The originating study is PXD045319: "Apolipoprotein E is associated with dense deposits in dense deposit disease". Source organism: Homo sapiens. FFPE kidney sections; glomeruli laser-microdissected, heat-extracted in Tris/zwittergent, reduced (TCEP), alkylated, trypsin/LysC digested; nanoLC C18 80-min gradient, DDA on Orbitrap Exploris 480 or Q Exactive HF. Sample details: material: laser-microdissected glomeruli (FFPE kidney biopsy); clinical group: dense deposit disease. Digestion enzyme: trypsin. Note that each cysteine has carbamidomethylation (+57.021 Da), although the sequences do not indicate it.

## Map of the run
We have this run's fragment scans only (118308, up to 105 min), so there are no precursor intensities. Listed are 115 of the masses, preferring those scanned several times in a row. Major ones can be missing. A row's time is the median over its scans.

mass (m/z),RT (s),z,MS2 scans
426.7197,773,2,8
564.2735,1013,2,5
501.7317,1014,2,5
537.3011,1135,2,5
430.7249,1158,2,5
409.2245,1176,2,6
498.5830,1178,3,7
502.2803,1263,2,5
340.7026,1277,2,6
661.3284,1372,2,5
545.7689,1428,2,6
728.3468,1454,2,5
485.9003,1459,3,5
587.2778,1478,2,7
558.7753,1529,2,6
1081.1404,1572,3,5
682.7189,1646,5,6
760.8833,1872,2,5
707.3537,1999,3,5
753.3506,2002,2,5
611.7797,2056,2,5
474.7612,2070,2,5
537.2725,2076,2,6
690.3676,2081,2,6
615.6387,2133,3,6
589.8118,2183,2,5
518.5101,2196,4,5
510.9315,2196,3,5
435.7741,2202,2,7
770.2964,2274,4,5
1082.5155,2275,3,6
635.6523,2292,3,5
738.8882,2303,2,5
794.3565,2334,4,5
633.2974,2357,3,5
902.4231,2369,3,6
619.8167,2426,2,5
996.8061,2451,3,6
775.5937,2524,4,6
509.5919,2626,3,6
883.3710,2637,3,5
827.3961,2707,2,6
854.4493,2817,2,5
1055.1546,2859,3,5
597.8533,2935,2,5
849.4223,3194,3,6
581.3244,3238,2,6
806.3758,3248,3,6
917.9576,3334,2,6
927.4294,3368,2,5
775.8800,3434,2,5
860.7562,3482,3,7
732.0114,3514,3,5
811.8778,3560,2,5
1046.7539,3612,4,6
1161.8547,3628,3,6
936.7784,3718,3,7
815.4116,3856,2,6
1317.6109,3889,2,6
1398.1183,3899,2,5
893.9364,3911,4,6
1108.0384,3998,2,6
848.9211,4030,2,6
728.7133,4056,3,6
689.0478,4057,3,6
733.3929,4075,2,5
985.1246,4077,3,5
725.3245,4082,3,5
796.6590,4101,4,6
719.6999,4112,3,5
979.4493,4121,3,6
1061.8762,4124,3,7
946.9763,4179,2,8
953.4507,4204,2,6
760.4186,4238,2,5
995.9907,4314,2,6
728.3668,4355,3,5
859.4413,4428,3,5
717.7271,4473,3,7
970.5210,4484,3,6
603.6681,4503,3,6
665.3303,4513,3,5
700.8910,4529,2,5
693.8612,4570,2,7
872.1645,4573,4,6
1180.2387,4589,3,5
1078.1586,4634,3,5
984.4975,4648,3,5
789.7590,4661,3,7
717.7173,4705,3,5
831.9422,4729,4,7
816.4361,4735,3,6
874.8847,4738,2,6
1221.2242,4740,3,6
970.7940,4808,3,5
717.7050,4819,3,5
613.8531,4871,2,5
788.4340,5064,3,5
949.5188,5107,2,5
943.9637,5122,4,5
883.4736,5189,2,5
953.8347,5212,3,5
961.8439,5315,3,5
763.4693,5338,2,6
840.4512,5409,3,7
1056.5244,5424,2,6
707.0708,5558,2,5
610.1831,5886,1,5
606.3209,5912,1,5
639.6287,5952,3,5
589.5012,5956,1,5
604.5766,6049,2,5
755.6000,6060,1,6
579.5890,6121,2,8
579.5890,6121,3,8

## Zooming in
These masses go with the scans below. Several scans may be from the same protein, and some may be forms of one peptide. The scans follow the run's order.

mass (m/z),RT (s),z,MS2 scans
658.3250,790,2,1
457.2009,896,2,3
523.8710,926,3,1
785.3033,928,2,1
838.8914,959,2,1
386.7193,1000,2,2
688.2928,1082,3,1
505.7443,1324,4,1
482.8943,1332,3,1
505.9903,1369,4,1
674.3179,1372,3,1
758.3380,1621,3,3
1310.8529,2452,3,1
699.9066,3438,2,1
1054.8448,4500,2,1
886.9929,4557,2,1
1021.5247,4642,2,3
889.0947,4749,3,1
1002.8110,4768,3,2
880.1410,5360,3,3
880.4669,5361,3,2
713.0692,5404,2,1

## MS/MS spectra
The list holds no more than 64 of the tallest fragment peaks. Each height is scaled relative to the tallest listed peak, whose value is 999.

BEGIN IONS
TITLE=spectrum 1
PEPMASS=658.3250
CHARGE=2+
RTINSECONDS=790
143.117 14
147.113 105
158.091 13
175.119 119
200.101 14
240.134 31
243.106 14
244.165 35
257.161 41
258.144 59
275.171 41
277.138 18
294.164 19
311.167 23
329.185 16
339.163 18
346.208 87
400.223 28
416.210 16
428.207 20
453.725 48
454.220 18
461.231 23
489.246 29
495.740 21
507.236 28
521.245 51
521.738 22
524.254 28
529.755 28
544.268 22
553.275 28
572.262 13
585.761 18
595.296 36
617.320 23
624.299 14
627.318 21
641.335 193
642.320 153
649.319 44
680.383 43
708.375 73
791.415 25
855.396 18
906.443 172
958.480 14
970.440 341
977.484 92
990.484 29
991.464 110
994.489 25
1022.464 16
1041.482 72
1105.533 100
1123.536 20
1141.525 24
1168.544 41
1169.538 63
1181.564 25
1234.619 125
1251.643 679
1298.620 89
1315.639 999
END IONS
Plausible peptides:
  HRTEALM[+15.9949]DAQK - 0.99
Interpreted peaks: 1315.64: precursor+, 970.44: b8+, 906.44: b8-CH4SO+, 147.11: y1+, 1105.53: b10-CH4SO+, 977.48: b9-CH4SO+, 346.21: y3+, 708.38: b6+, 1041.48: b9+, 1169.54: b10+, 258.14: y2-NH3+, 521.25: b9++, 649.32: precursor-H2O++, 680.38: a6+, 257.16: y2-H2O+, 275.17: y2+, 595.30: b5+, 507.24: b4-NH3+, 524.25: b4+, 791.42: b7-CH4SO+, 461.23: y4+, 544.27: y5-CH4SO+, 428.21: b7++, 294.16: b2+, 277.14: b2-NH3+, 1022.46: y9+, 329.19: y3-NH3+, 958.48: y9-CH4SO+

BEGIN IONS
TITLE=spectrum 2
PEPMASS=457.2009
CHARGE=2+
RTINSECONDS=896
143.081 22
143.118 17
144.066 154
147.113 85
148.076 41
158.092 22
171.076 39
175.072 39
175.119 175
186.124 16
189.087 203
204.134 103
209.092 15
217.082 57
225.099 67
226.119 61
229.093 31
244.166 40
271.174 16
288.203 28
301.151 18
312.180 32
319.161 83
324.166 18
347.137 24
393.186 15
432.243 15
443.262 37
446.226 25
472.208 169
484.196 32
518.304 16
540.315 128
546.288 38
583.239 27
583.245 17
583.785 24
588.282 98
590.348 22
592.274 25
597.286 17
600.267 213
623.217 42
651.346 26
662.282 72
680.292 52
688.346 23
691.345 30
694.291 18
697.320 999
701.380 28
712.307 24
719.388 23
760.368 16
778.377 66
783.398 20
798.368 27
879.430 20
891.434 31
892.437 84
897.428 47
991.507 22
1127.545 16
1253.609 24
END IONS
Plausible peptides:
  DTPQCHR - 0.99
Interpreted peaks: 697.32: y5+, 600.27: y4+, 189.09: a2+, 175.12: y1+, 472.21: y3+, 226.12: internal-PQ, 217.08: b2+, 680.29: y5-NH3+, 312.18: y2+, 583.24: y4-NH3+, 798.37: y6+, 158.09: y1-NH3+

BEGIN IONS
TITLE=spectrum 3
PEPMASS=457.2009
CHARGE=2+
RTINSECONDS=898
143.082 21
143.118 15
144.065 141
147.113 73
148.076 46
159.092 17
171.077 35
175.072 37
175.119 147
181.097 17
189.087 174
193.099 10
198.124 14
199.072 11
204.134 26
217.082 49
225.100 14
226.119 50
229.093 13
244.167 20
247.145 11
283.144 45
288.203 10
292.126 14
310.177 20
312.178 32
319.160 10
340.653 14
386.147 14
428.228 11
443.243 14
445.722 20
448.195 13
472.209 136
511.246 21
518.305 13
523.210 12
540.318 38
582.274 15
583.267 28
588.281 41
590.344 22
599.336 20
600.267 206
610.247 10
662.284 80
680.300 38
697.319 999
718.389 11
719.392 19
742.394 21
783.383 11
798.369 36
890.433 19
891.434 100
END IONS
The same precursor as scan 2 and at about the same time. The peaks in common include scan 2's b2+, y1+, y2+, y3+, y4+, y5+ and y6+.
Plausible peptides:
  DTPQCHR - 0.99
Interpreted peaks: 697.32: y5+, 600.27: y4+, 189.09: a2+, 175.12: y1+, 472.21: y3+, 226.12: internal-PQ, 217.08: b2+, 680.30: y5-NH3+, 798.37: y6+, 312.18: y2+, 292.13: y4-NH3++, 198.12: internal-PQ-CO, 386.15: internal-PQC, 340.65: y5-NH3++, 448.20: precursor-H2O++, 523.21: internal-PQCH, 199.07: b2-H2O+

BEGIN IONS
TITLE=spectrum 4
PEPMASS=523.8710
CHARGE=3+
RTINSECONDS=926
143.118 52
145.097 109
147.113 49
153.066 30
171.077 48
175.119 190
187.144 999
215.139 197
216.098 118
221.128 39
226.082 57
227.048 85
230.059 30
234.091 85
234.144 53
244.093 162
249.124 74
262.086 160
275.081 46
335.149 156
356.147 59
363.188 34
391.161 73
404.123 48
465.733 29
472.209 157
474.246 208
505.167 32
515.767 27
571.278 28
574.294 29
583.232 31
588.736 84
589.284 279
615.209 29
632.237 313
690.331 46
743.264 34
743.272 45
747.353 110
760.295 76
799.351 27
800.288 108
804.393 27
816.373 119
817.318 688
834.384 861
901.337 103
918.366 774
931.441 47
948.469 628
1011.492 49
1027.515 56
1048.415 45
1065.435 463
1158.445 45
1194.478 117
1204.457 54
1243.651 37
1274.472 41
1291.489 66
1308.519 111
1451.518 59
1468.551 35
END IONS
Plausible peptides:
  TCNEFTGQCHCR - 0.99
Interpreted peaks: 918.37: y7+, 817.32: y6+, 1065.44: y8+, 632.24: y4+, 175.12: y1+, 244.09: internal-NE, 262.09: b2+, 472.21: y3+, 335.15: y2+, 216.10: internal-NE-CO, 1194.48: y9+, 1308.52: y10+, 800.29: y6-NH3+, 901.34: y7-NH3+, 234.09: a2+, 588.74: y9-H2O++, 760.30: y5+, 249.12: internal-FT, 391.16: internal-NEF, 1291.49: y10-NH3+, 1451.52: y11-NH3+, 226.08: internal-NE-H2O, 404.12: internal-CNE, 275.08: internal-CN, 743.27: y5-NH3+, 1048.42: y8-NH3+, 221.13: internal-FT-CO, 1468.55: y11+, 505.17: b4+, 615.21: y4-NH3+

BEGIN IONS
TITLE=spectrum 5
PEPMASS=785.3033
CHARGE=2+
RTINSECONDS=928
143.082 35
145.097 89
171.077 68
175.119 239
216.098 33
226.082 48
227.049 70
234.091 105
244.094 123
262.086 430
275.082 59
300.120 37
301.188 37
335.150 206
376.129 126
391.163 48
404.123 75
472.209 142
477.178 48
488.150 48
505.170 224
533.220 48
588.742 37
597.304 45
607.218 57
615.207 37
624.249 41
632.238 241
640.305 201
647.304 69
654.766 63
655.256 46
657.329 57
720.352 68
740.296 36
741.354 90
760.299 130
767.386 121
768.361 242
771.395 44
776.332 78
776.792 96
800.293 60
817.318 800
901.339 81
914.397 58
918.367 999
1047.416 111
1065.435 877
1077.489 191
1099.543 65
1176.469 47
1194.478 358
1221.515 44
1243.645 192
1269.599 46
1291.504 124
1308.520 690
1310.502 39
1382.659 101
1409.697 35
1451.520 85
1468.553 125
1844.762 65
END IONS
The same neutral mass as scan 4, at another charge and at about the same time. The peaks in common include that scan's y4+, y5+, y6+, y7+, y8+, y9+, y10+ and y11+.
Plausible peptides:
  TCNEFTGQCHCR - 0.99
Interpreted peaks: 918.37: y7+, 1065.44: y8+, 817.32: y6+, 1308.52: y10+, 262.09: b2+, 1194.48: y9+, 632.24: y4+, 175.12: y1+, 505.17: b4+, 335.15: y2+, 472.21: y3+, 760.30: y5+, 376.13: b3+, 1468.55: y11+, 1291.50: y10-NH3+, 244.09: internal-NE, 1047.42: y8-H2O+, 234.09: a2+, 776.79: precursor-NH3++, 1451.52: y11-NH3+, 901.34: y7-NH3+, 404.12: internal-CNE, 654.77: y10++, 800.29: y6-NH3+, 275.08: internal-CN, 226.08: internal-NE-H2O, 477.18: a4+, 533.22: y8++, 391.16: internal-NEF, 1176.47: y9-H2O+, 588.74: y9-H2O++, 615.21: y4-NH3+, 216.10: internal-NE-CO

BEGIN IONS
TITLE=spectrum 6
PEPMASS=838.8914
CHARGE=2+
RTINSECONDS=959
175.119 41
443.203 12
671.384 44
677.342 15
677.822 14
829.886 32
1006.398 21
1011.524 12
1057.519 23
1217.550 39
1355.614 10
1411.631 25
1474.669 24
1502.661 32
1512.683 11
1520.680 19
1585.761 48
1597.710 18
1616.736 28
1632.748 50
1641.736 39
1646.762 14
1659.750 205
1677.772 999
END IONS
Plausible peptides:
  FTGHCSCRPGVSGVR - 0.60
  something else - 0.40
Interpreted peaks: 671.38: y7+, 175.12: y1+, 1217.55: y11-NH3+, 829.89: precursor-H2O++, 1502.66: b14+, 1411.63: y13-NH3+, 1474.67: a14+, 1057.52: y10-NH3+, 1006.40: b8+, 443.20: b4+, 1512.68: y14-NH3+

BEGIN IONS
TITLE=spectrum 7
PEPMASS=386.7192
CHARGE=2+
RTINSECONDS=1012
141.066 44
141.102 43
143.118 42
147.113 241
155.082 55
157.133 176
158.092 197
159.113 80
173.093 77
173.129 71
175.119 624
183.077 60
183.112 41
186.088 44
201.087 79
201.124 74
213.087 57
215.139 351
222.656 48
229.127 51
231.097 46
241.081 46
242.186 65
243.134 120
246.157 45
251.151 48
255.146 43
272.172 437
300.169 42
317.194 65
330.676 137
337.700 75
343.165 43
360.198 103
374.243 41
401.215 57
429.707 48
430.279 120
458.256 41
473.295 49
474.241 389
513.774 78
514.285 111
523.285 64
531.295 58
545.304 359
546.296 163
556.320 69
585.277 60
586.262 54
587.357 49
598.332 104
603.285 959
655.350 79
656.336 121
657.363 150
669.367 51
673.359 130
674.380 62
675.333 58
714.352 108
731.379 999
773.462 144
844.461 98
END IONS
Plausible peptides:
  VQDLAAR - 0.99
Interpreted peaks: 175.12: y1+, 545.30: y5+, 158.09: y1-NH3+, 673.36: y6+, 656.34: y6-NH3+, 430.28: y4+, 655.35: y6-H2O+, 317.19: y3+, 229.13: y2-NH3+, 246.16: y2+, 343.17: b3+, 300.17: y3-NH3+

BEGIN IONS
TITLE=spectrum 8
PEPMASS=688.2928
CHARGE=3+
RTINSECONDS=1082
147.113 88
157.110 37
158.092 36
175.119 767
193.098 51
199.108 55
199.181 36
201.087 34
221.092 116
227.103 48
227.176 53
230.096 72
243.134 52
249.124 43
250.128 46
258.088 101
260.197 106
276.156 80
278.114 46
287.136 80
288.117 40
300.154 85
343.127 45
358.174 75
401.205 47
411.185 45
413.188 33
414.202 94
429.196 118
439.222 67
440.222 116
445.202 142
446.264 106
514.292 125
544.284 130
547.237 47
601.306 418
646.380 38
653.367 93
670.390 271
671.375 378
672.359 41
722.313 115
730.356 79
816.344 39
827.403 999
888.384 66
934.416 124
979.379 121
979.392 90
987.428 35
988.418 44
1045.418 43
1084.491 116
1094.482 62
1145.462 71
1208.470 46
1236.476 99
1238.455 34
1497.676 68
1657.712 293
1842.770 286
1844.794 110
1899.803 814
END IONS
Plausible peptides:
  YGGQCRPCPCPEGPGSQR - 0.99
Interpreted peaks: 827.40: y8+, 1899.80: y17+, 175.12: y1+, 601.31: y6+, 1657.71: y14+, 1842.77: y16+, 445.20: internal-QCR, 544.28: y5+, 1084.49: y10+, 221.09: b2+, 722.31: b6+, 1236.48: b10+, 414.20: y8++, 979.39: b8+, 730.36: y7+, 1497.68: y13+, 199.11: internal-PE-CO, 193.10: a2+, 227.10: internal-PE, 1208.47: a10+, 278.11: b3+, 157.11: y1-H2O+, 158.09: y1-NH3+, 987.43: y9+

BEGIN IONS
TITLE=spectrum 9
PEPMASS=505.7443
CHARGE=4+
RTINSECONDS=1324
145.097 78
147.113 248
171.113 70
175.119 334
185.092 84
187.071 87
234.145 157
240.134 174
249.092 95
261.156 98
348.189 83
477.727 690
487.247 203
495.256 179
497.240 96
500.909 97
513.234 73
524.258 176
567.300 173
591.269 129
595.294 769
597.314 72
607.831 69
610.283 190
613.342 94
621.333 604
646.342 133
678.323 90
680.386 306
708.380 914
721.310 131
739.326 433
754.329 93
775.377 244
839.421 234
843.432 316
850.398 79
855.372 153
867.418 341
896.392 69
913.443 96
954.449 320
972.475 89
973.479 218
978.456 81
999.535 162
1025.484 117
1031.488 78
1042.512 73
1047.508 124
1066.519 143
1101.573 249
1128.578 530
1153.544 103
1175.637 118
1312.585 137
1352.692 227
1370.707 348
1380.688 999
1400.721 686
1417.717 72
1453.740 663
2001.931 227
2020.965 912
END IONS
Against scan 1, this peptide measures about 704.31 Da heavier. The peaks in common include that scan's b4+, b5+, b6+ and y1+.
Plausible peptides:
  HRTEALMDAQKEDFNSK - 0.99
Interpreted peaks: 708.38: b6+, 595.29: b5+, 477.73: b8++, 739.33: y6+, 867.42: y7+, 954.45: b8+, 680.39: a6+, 147.11: y1+, 839.42: b7+, 610.28: y5+, 495.26: y4+, 524.26: b4+, 567.30: a5+, 234.15: y2+, 1066.52: y9+, 1312.59: y11+, 721.31: y6-H2O+, 1025.48: b9+, 1153.54: b10+, 348.19: y3+, 978.46: y8-NH3+, 850.40: y7-NH3+
Likely co-fragmented peptide: M[+15.9949]ELERPGGNEITR, 3+, precursor 506.58. Ions: 175.12: y1+, 843.43: y8+, 999.54: y9+, 1128.58: y10+, 1370.71: y12+

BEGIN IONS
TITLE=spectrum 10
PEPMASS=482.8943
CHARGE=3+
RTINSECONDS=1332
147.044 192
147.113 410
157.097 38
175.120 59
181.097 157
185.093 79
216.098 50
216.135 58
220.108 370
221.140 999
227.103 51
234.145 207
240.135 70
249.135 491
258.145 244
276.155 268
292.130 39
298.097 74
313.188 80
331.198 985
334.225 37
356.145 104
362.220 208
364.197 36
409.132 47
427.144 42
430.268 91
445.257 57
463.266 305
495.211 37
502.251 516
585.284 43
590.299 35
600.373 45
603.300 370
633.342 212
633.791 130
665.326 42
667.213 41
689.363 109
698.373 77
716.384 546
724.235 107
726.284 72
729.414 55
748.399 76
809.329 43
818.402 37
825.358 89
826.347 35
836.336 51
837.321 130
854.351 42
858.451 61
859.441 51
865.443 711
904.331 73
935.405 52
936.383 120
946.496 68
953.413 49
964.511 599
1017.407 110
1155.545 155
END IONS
Plausible peptides:
  YQCHEEGLVPSK - 0.99
Interpreted peaks: 331.20: y3+, 147.11: y1+, 234.15: y2+, 1155.55: y10+, 633.79: y11-NH3++, 1017.41: b8+, 430.27: y4+, 313.19: y3-H2O+, 904.33: b7+, 858.45: y8+, 216.14: y2-H2O+, 729.41: y7+, 600.37: y6+, 292.13: b2+, 157.10: y3-H2O++

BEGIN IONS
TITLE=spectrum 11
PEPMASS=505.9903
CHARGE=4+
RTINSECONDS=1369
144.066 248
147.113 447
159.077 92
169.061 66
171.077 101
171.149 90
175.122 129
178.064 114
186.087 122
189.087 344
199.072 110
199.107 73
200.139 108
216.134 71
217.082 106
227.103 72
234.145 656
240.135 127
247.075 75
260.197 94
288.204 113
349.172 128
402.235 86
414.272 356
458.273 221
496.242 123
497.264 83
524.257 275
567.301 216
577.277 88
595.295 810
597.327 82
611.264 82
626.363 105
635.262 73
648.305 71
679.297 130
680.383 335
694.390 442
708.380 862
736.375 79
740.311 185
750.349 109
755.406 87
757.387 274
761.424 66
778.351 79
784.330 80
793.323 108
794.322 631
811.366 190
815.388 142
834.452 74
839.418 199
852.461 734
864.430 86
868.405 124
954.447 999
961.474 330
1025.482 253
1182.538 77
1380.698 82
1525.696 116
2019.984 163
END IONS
Relative to scan 9, the neutral mass is about 0.98 Da heavier. Recurring here: scan 9's b4+, b5+, b6+, b7+, b8+, b9+, y1+ and y2+. Shifted by that mass: scan 9's y3+ to 349.17, y4+ to 496.24, y5+ to 611.26, y6+ to 740.31, y7+ to 868.41.
Plausible peptides:
  HRTEALMDAQKEDFN[+0.9840]SK - 0.99
Interpreted peaks: 954.45: b8+, 708.38: b6+, 595.30: b5+, 234.15: y2+, 147.11: y1+, 680.38: a6+, 524.26: b4+, 1025.48: b9+, 567.30: a5+, 839.42: b7+, 740.31: y6+, 349.17: y3+, 868.41: y7+, 496.24: y4+, 1525.70: b13+, 577.28: b10++, 611.26: y5+, 1182.54: y10+, 247.08: internal-MD, 216.13: y2-H2O+

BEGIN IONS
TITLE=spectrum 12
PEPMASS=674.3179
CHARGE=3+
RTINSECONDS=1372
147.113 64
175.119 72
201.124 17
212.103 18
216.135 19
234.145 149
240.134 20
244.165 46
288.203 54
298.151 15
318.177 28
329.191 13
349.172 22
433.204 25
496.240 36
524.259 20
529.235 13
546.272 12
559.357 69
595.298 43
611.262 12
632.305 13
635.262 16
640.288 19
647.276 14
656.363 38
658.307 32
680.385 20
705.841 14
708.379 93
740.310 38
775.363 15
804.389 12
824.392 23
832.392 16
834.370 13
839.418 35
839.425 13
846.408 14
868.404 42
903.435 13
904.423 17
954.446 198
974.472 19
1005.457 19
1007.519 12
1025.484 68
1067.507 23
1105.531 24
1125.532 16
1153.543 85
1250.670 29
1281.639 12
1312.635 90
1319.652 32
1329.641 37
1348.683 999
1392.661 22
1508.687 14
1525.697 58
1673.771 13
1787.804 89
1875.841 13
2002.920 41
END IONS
Same neutral mass as scan 11, in a different charge state and at about the same time. The peaks in common include that scan's b13+, y1+, y2+, y3+, y4+, y5+, y6+ and y7+.
Plausible peptides:
  HRTEALMDAQKEDFN[+0.9840]SK - 0.99
Interpreted peaks: 954.45: b8+, 234.15: y2+, 708.38: b6+, 1787.80: b15+, 1153.54: b10+, 1025.48: b9+, 147.11: y1+, 1525.70: b13+, 595.30: b5+, 868.40: y7+, 740.31: y6+, 496.24: y4+, 839.42: b7+, 1067.51: y9+, 1392.66: b12-H2O+, 349.17: y3+, 680.39: a6+, 524.26: b4+, 216.14: y2-H2O+, 298.15: b5++, 1508.69: b13-NH3+, 705.84: b12++, 1281.64: b11+, 611.26: y5+

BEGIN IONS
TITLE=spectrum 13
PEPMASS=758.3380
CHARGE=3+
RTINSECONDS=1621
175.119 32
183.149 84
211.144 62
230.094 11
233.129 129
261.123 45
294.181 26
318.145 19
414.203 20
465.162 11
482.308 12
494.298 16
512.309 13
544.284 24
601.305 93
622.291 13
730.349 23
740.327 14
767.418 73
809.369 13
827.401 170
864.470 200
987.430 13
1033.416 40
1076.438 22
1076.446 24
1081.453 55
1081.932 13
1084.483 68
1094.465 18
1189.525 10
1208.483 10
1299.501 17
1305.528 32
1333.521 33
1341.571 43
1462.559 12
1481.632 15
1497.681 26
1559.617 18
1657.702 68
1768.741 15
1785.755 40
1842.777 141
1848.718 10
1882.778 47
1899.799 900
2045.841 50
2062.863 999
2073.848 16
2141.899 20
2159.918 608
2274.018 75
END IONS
Compared with scan 8, the neutral mass is about 210.14 Da heavier. Recurring here: scan 8's y8+, y8++, y9+, y10+, y13+, y14+, y16+ and y17+. Shifted by that mass: scan 8's b8+ to 1189.53 (b10+ here).
Plausible peptides:
  LPYGGQCRPCPCPEGPGSQR - 0.99
Interpreted peaks: 2062.86: y18+, 1899.80: y17+, 2159.92: y19+, 827.40: y8+, 1842.78: y16+, 233.13: internal-PY-CO, 601.31: y6+, 183.15: a2+, 1084.48: y10+, 1657.70: y14+, 211.14: b2+, 2045.84: y18-NH3+, 1882.78: y17-NH3+, 261.12: internal-PY, 1341.57: y12+, 1785.76: y15+, 175.12: y1+, 1497.68: y13+, 544.28: y5+, 730.35: y7+, 414.20: y8++, 2141.90: y19-H2O+, 318.15: internal-PYG, 1768.74: y15-NH3+, 740.33: y13-H2O++, 987.43: y9+, 1189.53: b10+

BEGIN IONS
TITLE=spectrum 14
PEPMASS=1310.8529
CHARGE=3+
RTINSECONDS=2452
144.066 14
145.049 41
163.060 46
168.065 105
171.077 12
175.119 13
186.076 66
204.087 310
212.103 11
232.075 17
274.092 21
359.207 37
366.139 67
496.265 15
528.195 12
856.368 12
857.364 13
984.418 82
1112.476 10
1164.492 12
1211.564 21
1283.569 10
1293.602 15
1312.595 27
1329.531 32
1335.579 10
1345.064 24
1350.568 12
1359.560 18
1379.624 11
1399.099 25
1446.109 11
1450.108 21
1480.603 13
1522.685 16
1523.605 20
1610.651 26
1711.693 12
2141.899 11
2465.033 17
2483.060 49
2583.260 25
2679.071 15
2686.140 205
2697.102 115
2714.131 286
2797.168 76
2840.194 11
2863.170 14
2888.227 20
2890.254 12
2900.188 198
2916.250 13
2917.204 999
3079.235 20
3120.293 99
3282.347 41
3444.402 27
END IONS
Plausible peptides:
  CAPNFWN[+1216.4229]LTSGHGCQPCACHPSR - 0.90
Interpreted peaks: 2917.20: Y1+, 204.09: oxonium HexNAc, 2714.13: Y0+, 168.07: oxonium HexNAc-2H2O, 3120.29: Y2+, 984.42: y8+, 366.14: oxonium HexHexNAc, 186.08: oxonium HexNAc-H2O, 2483.06: y21+, 3282.35: Y3+, 359.21: y3+, 1329.53: y11+, 3444.40: Y4+, 1610.65: y14+, 1523.61: y13+, 2465.03: y21-H2O+, 232.08: b2+, 496.27: y4+, 144.07: oxonium HexNAc fragment, 175.12: y1+, 528.20: oxonium Hex2HexNAc, 1711.69: y15+, 212.10: internal-PN, 1112.48: y9+

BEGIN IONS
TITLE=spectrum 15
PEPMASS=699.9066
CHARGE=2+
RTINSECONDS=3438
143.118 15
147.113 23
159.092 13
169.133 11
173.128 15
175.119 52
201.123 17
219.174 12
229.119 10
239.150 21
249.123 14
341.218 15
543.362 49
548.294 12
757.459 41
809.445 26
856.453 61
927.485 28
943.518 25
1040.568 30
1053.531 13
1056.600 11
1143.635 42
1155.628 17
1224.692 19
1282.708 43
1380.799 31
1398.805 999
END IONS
Plausible peptides:
  VRSLADVDAILAR - 0.99
Interpreted peaks: 1398.81: precursor+, 856.45: b8+, 175.12: y1+, 543.36: y5+, 1282.71: y12-NH3+, 1143.64: y11+, 757.46: y7+, 1040.57: b10+, 927.49: b9+, 943.52: y9+, 239.15: b2-NH3+, 1224.69: b12+, 1056.60: y10+

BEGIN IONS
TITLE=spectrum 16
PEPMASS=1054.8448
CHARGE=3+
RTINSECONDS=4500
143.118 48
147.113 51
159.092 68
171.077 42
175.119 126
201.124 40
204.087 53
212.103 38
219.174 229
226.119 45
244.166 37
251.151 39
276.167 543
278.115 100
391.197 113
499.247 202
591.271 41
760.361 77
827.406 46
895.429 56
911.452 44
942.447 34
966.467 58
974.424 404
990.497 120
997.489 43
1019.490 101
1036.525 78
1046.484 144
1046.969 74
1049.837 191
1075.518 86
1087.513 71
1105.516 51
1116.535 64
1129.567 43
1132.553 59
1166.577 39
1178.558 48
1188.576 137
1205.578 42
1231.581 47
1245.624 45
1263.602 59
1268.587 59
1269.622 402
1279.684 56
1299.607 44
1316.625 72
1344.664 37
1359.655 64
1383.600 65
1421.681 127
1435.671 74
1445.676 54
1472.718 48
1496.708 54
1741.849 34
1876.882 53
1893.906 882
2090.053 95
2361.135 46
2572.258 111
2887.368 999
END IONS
Plausible peptides:
  RCEQVQPGYFRPFLDHLIWEAEDTR - 0.90
Interpreted peaks: 2887.37: b23+, 1893.91: b15+, 276.17: y2+, 1269.62: y10+, 1421.68: b11+, 175.12: y1+, 391.20: y3+, 2572.26: b20+, 1019.49: y8+, 1435.67: b23-NH3++, 159.09: imm. W, 1132.55: y9+, 1876.88: b15-NH3+, 226.12: internal-QP, 1245.62: y20++, 591.27: y5+, 251.15: internal-HL, 1741.85: y14+

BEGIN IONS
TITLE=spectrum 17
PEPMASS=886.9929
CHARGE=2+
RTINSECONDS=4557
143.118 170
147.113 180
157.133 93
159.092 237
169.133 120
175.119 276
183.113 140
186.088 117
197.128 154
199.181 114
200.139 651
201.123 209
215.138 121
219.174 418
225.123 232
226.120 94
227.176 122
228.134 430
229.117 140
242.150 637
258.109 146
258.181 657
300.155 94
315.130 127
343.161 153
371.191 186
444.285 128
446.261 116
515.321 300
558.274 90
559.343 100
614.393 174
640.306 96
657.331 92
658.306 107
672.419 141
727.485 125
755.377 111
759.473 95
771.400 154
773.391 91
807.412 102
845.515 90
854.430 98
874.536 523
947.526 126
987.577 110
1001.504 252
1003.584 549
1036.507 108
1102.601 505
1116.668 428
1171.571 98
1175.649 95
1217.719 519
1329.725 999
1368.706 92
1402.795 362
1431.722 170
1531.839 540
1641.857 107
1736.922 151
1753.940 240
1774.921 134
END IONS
Plausible peptides: no confident match

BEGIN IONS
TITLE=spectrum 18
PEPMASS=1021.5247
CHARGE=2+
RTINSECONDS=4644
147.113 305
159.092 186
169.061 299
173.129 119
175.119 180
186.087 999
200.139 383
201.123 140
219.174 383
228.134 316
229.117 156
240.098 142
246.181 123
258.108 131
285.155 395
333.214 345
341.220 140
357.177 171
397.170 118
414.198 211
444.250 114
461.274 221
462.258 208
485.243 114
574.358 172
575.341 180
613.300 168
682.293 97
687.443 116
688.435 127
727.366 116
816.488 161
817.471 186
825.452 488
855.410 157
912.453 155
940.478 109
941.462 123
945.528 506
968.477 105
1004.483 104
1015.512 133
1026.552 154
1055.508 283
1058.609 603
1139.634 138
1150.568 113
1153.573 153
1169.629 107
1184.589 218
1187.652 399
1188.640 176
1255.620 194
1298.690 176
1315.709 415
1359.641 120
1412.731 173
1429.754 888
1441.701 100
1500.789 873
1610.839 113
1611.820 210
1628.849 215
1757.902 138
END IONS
Plausible peptides:
  GQVEQANQELQ[+0.9840]ELIQSVK - 0.55
  GQVEQANQELQELIQ[+0.9840]SVK - 0.40
These differ only in where the modification sits.
Interpreted peaks (first sequence): 186.09: b2+, 1429.75: y12+, 1500.79: y13+, 1058.61: y9+, 945.53: y8+, 1315.71: y11+, 1187.65: y10+, 285.16: b3+, 200.14: internal-QV-CO, 333.21: y3+, 228.13: internal-QV, 147.11: y1+, 169.06: b2-NH3+, 461.27: y4+, 1628.85: y14+, 414.20: b4+, 1611.82: y14-NH3+, 1298.69: y11-NH3+, 1412.73: y12-NH3+, 574.36: y5+, 357.18: internal-QVE, 613.30: b6+, 816.49: y7+, 229.12: internal-VE, 240.10: internal-EQ-H2O, 201.12: internal-VE-CO, 1757.90: y15+, 258.11: internal-EQ, 246.18: y2+, 397.17: b4-NH3+, 687.44: y6+, 444.25: y4-NH3+, 1610.84: y14-H2O+, 1169.63: y10-H2O+

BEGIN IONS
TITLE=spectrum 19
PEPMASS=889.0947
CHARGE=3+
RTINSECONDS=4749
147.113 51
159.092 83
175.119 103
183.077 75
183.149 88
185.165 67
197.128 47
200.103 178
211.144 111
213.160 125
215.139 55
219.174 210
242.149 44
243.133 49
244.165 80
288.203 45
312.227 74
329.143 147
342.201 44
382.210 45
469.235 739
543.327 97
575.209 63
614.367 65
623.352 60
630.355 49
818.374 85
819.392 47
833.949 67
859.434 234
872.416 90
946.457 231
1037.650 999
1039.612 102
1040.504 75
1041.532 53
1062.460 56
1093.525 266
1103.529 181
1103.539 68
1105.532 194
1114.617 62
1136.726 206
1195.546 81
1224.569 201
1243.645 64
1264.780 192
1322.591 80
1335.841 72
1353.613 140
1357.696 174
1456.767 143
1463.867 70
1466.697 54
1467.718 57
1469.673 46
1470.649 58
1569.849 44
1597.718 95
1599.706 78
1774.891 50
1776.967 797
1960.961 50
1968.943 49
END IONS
Plausible peptides:
  AQELQQTGVLGAFESSFWHMQE[+14.0157]K - 0.30
  something else - 0.70
Interpreted peaks: 1224.57: y21-H2O++, 1103.53: y19-H2O++, 200.10: b2+, 329.14: b3+, 1597.72: y13+, 872.42: y6+, 159.09: imm. W, 1322.59: y10+, 183.08: b2-NH3+, 147.11: y1+, 1469.67: y11+

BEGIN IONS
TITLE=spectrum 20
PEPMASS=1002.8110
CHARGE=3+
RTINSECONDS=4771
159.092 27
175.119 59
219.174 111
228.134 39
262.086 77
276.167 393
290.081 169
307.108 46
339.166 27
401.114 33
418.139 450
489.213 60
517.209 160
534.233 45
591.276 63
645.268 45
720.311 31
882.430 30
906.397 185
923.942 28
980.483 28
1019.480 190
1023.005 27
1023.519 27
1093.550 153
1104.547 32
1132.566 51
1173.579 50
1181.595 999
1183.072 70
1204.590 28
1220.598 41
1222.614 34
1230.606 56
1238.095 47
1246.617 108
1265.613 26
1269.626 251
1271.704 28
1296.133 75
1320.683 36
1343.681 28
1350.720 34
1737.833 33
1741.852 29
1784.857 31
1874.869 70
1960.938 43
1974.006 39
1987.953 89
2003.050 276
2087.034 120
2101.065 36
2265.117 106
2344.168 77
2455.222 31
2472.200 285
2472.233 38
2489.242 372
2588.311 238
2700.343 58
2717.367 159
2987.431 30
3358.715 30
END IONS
Against scan 16, the neutral mass is about 156.10 Da lighter. Shared peaks include scan 16's y1+, y2+, y5+, y8+, y9+, y10+ and y14+.
Plausible peptides:
  CEQVQPGYFRPFLDHLIWEAEDTR - 0.99
Interpreted peaks: 1181.60: y19++, 418.14: b3+, 276.17: y2+, 2472.20: y20-H2O+, 1269.63: y10+, 1019.48: y8+, 906.40: y7+, 290.08: b2+, 517.21: b4+, 2717.37: y22+, 2265.12: y18+, 1987.95: b16+, 262.09: a2+, 2344.17: y19-H2O+, 1874.87: b15+, 591.28: y5+, 489.21: a4+, 175.12: y1+, 2700.34: y22-NH3+, 1132.57: y9+, 645.27: b5+, 228.13: internal-QV, 401.11: b3-NH3+, 1104.55: y17++, 720.31: y6+, 1741.85: y14+, 159.09: imm. W, 1023.01: y16++

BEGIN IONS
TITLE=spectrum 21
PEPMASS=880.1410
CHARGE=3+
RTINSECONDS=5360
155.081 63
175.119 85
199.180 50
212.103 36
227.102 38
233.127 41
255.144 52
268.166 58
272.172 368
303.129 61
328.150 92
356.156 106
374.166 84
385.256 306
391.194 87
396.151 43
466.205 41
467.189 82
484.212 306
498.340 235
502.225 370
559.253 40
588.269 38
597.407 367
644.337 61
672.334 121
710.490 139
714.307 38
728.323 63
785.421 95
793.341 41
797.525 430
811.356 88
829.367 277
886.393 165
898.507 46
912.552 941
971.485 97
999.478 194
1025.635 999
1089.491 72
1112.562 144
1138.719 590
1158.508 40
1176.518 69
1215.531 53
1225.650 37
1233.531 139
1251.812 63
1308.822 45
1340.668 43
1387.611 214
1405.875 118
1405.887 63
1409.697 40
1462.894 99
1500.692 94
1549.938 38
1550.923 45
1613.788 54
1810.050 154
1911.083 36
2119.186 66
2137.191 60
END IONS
Plausible peptides:
  TGGSAQPETPYSGPGLLIDSLVLLPR - 0.99
Interpreted peaks: 1025.64: y9+, 912.55: y8+, 1138.72: y10+, 797.53: y7+, 502.23: b6+, 272.17: y2+, 597.41: y5+, 385.26: y3+, 484.21: b6-H2O+, 829.37: b9+, 498.34: y4+, 1387.61: b15+, 1810.05: y17+, 1233.53: b13+, 710.49: y6+, 1405.88: y13+, 356.16: b5-H2O+, 1462.89: y14+, 1500.69: b16+, 328.15: internal-PET, 811.36: b9-H2O+, 175.12: y1+, 374.17: b5+, 1089.49: b11+, 1176.52: b12+, 2119.19: y20-H2O+, 728.32: b8+, 1251.81: y11+, 155.08: internal-GP, 303.13: b4+, 2137.19: y20+, 268.17: internal-PGL, 1613.79: b17+, 1215.53: b13-H2O+, 255.14: y2-NH3+, 1308.82: y12+, 559.25: internal-PYSGPG, 1158.51: b12-H2O+, 588.27: internal-PETPY, 1549.94: y15+, 227.10: internal-PE, 1911.08: y18+, 212.10: internal-GPG

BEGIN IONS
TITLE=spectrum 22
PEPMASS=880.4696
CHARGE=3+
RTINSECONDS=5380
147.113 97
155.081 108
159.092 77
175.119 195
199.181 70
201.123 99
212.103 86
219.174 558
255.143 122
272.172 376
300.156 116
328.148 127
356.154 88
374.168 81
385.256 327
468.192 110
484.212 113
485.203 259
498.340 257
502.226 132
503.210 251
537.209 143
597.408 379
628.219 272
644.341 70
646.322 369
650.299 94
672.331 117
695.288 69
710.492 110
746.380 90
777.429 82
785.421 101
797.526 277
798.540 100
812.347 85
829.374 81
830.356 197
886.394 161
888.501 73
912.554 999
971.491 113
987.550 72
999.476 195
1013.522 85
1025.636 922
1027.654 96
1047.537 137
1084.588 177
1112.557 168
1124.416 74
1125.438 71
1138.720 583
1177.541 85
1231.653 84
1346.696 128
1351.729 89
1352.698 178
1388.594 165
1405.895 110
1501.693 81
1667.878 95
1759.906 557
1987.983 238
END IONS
Relative to scan 21, this peptide measures about 0.99 Da heavier. Recurring here: that scan's y3+, y4+, y5+, y6+, y7+, y8+, y9+ and y10+. Shifted by that mass: that scan's b6+ to 503.21, b9+ to 830.36, b15+ to 1388.59, b16+ to 1501.69.
Plausible peptides:
  TGGSAQ[+0.9840]PETPYSGPGLLIDSLVLLPR - 0.70
  something else - 0.30
Interpreted peaks: 912.55: y8+, 1025.64: y9+, 1138.72: y10+, 597.41: y5+, 272.17: y2+, 385.26: y3+, 797.53: y7+, 485.20: b6-H2O+, 498.34: y4+, 503.21: b6+, 830.36: b9+, 175.12: y1+, 1388.59: b15+, 328.15: internal-PET, 255.14: y2-NH3+, 710.49: y6+, 155.08: internal-GP, 201.12: internal-SL, 356.15: b5-H2O+, 212.10: internal-GPG, 812.35: b9-H2O+, 1501.69: b16+, 374.17: b5+

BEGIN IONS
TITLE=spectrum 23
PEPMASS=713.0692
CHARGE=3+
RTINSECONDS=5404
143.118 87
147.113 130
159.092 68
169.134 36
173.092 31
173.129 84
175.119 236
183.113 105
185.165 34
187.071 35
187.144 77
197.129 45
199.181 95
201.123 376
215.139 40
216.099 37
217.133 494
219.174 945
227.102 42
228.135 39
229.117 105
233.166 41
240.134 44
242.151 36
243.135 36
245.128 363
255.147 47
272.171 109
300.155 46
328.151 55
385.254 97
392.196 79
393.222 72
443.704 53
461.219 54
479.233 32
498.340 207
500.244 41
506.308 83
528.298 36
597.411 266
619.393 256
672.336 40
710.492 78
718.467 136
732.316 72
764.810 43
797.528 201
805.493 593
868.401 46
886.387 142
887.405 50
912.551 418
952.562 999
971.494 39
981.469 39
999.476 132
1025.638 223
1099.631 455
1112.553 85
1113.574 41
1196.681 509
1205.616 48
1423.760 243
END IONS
Relative to scan 21, the neutral mass is about 501.22 Da lighter. The peaks in common include that scan's y2+, y3+, y4+, y5+, y6+, y7+, y8+ and y9+. Moved by the same mass: that scan's b8+ to 227.10 (b2+ here), b9+ to 328.15 (b3+ here), b13+ to 732.32 (b7+ here), b15+ to 886.39 (b9+ here), b16+ to 999.48 (b10+ here).
Plausible peptides:
  PETPYSGPGLLIDSLVLLPR - 0.99
Interpreted peaks: 912.55: y8+, 597.41: y5+, 175.12: y1+, 1025.64: y9+, 498.34: y4+, 797.53: y7+, 886.39: b9+, 999.48: b10+, 272.17: y2+, 385.25: y3+, 1112.55: b11+, 710.49: y6+, 732.32: b7+, 328.15: b3+, 255.15: y2-NH3+, 300.16: a3+, 227.10: b2+, 981.47: b10-H2O+

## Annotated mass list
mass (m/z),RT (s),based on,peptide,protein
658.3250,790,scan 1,HRTEALM[+15.9949]DAQK,LAMB2
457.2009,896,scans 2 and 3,DTPQCHR,LAMB2
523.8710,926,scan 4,TCNEFTGQCHCR,LAMB2
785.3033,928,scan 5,TCNEFTGQCHCR,LAMB2
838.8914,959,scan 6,FTGHCSCRPGVSGVR (uncertain),"LAMB2, if the peptide is right"
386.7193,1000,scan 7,VQDLAAR,LAMB2
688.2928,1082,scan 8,YGGQCRPCPCPEGPGSQR,LAMB2
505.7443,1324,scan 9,HRTEALMDAQKEDFNSK,LAMB2
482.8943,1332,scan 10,YQCHEEGLVPSK,LAMB2
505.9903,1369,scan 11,HRTEALMDAQKEDFN[+0.9840]SK,LAMB2
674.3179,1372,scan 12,HRTEALMDAQKEDFN[+0.9840]SK,LAMB2
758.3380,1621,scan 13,LPYGGQCRPCPCPEGPGSQR,LAMB2
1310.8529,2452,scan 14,CAPNFWN[+1216.4229]LTSGHGCQPCACHPSR,LAMB2
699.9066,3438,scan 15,VRSLADVDAILAR,LAMB2
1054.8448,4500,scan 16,RCEQVQPGYFRPFLDHLIWEAEDTR,LAMB2
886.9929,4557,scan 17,not assigned,-
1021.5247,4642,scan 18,GQVEQANQELQ[+0.9840]ELIQSVK (site uncertain),LAMB2
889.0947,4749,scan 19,AQELQQTGVLGAFESSFWHMQE[+14.0157]K (only a guess),"LAMB2, if the peptide is right"
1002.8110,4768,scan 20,CEQVQPGYFRPFLDHLIWEAEDTR,LAMB2
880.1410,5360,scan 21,TGGSAQPETPYSGPGLLIDSLVLLPR,LAMB2
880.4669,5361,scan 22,TGGSAQ[+0.9840]PETPYSGPGLLIDSLVLLPR (uncertain),"LAMB2, if the peptide is right"
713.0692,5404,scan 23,PETPYSGPGLLIDSLVLLPR,LAMB2

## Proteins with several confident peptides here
- Scans 1, 2, 3, 4, 5, 7, 8, 9, 10, 11, 12, 13, 14, 15, 16, 18, 20, 21 and 23: 15 peptides of Laminin subunit beta-2 (LAMB2, P55268). These scans cover residues 551-575, 698-723, 747-758, 918-937, 1079-1101, 1106-1117, 1151-1157, 1201-1207, 1366-1382, 1503-1520 and 1563-1575 of its 1798 residues. Scans 6, 19 and 22 may belong here too.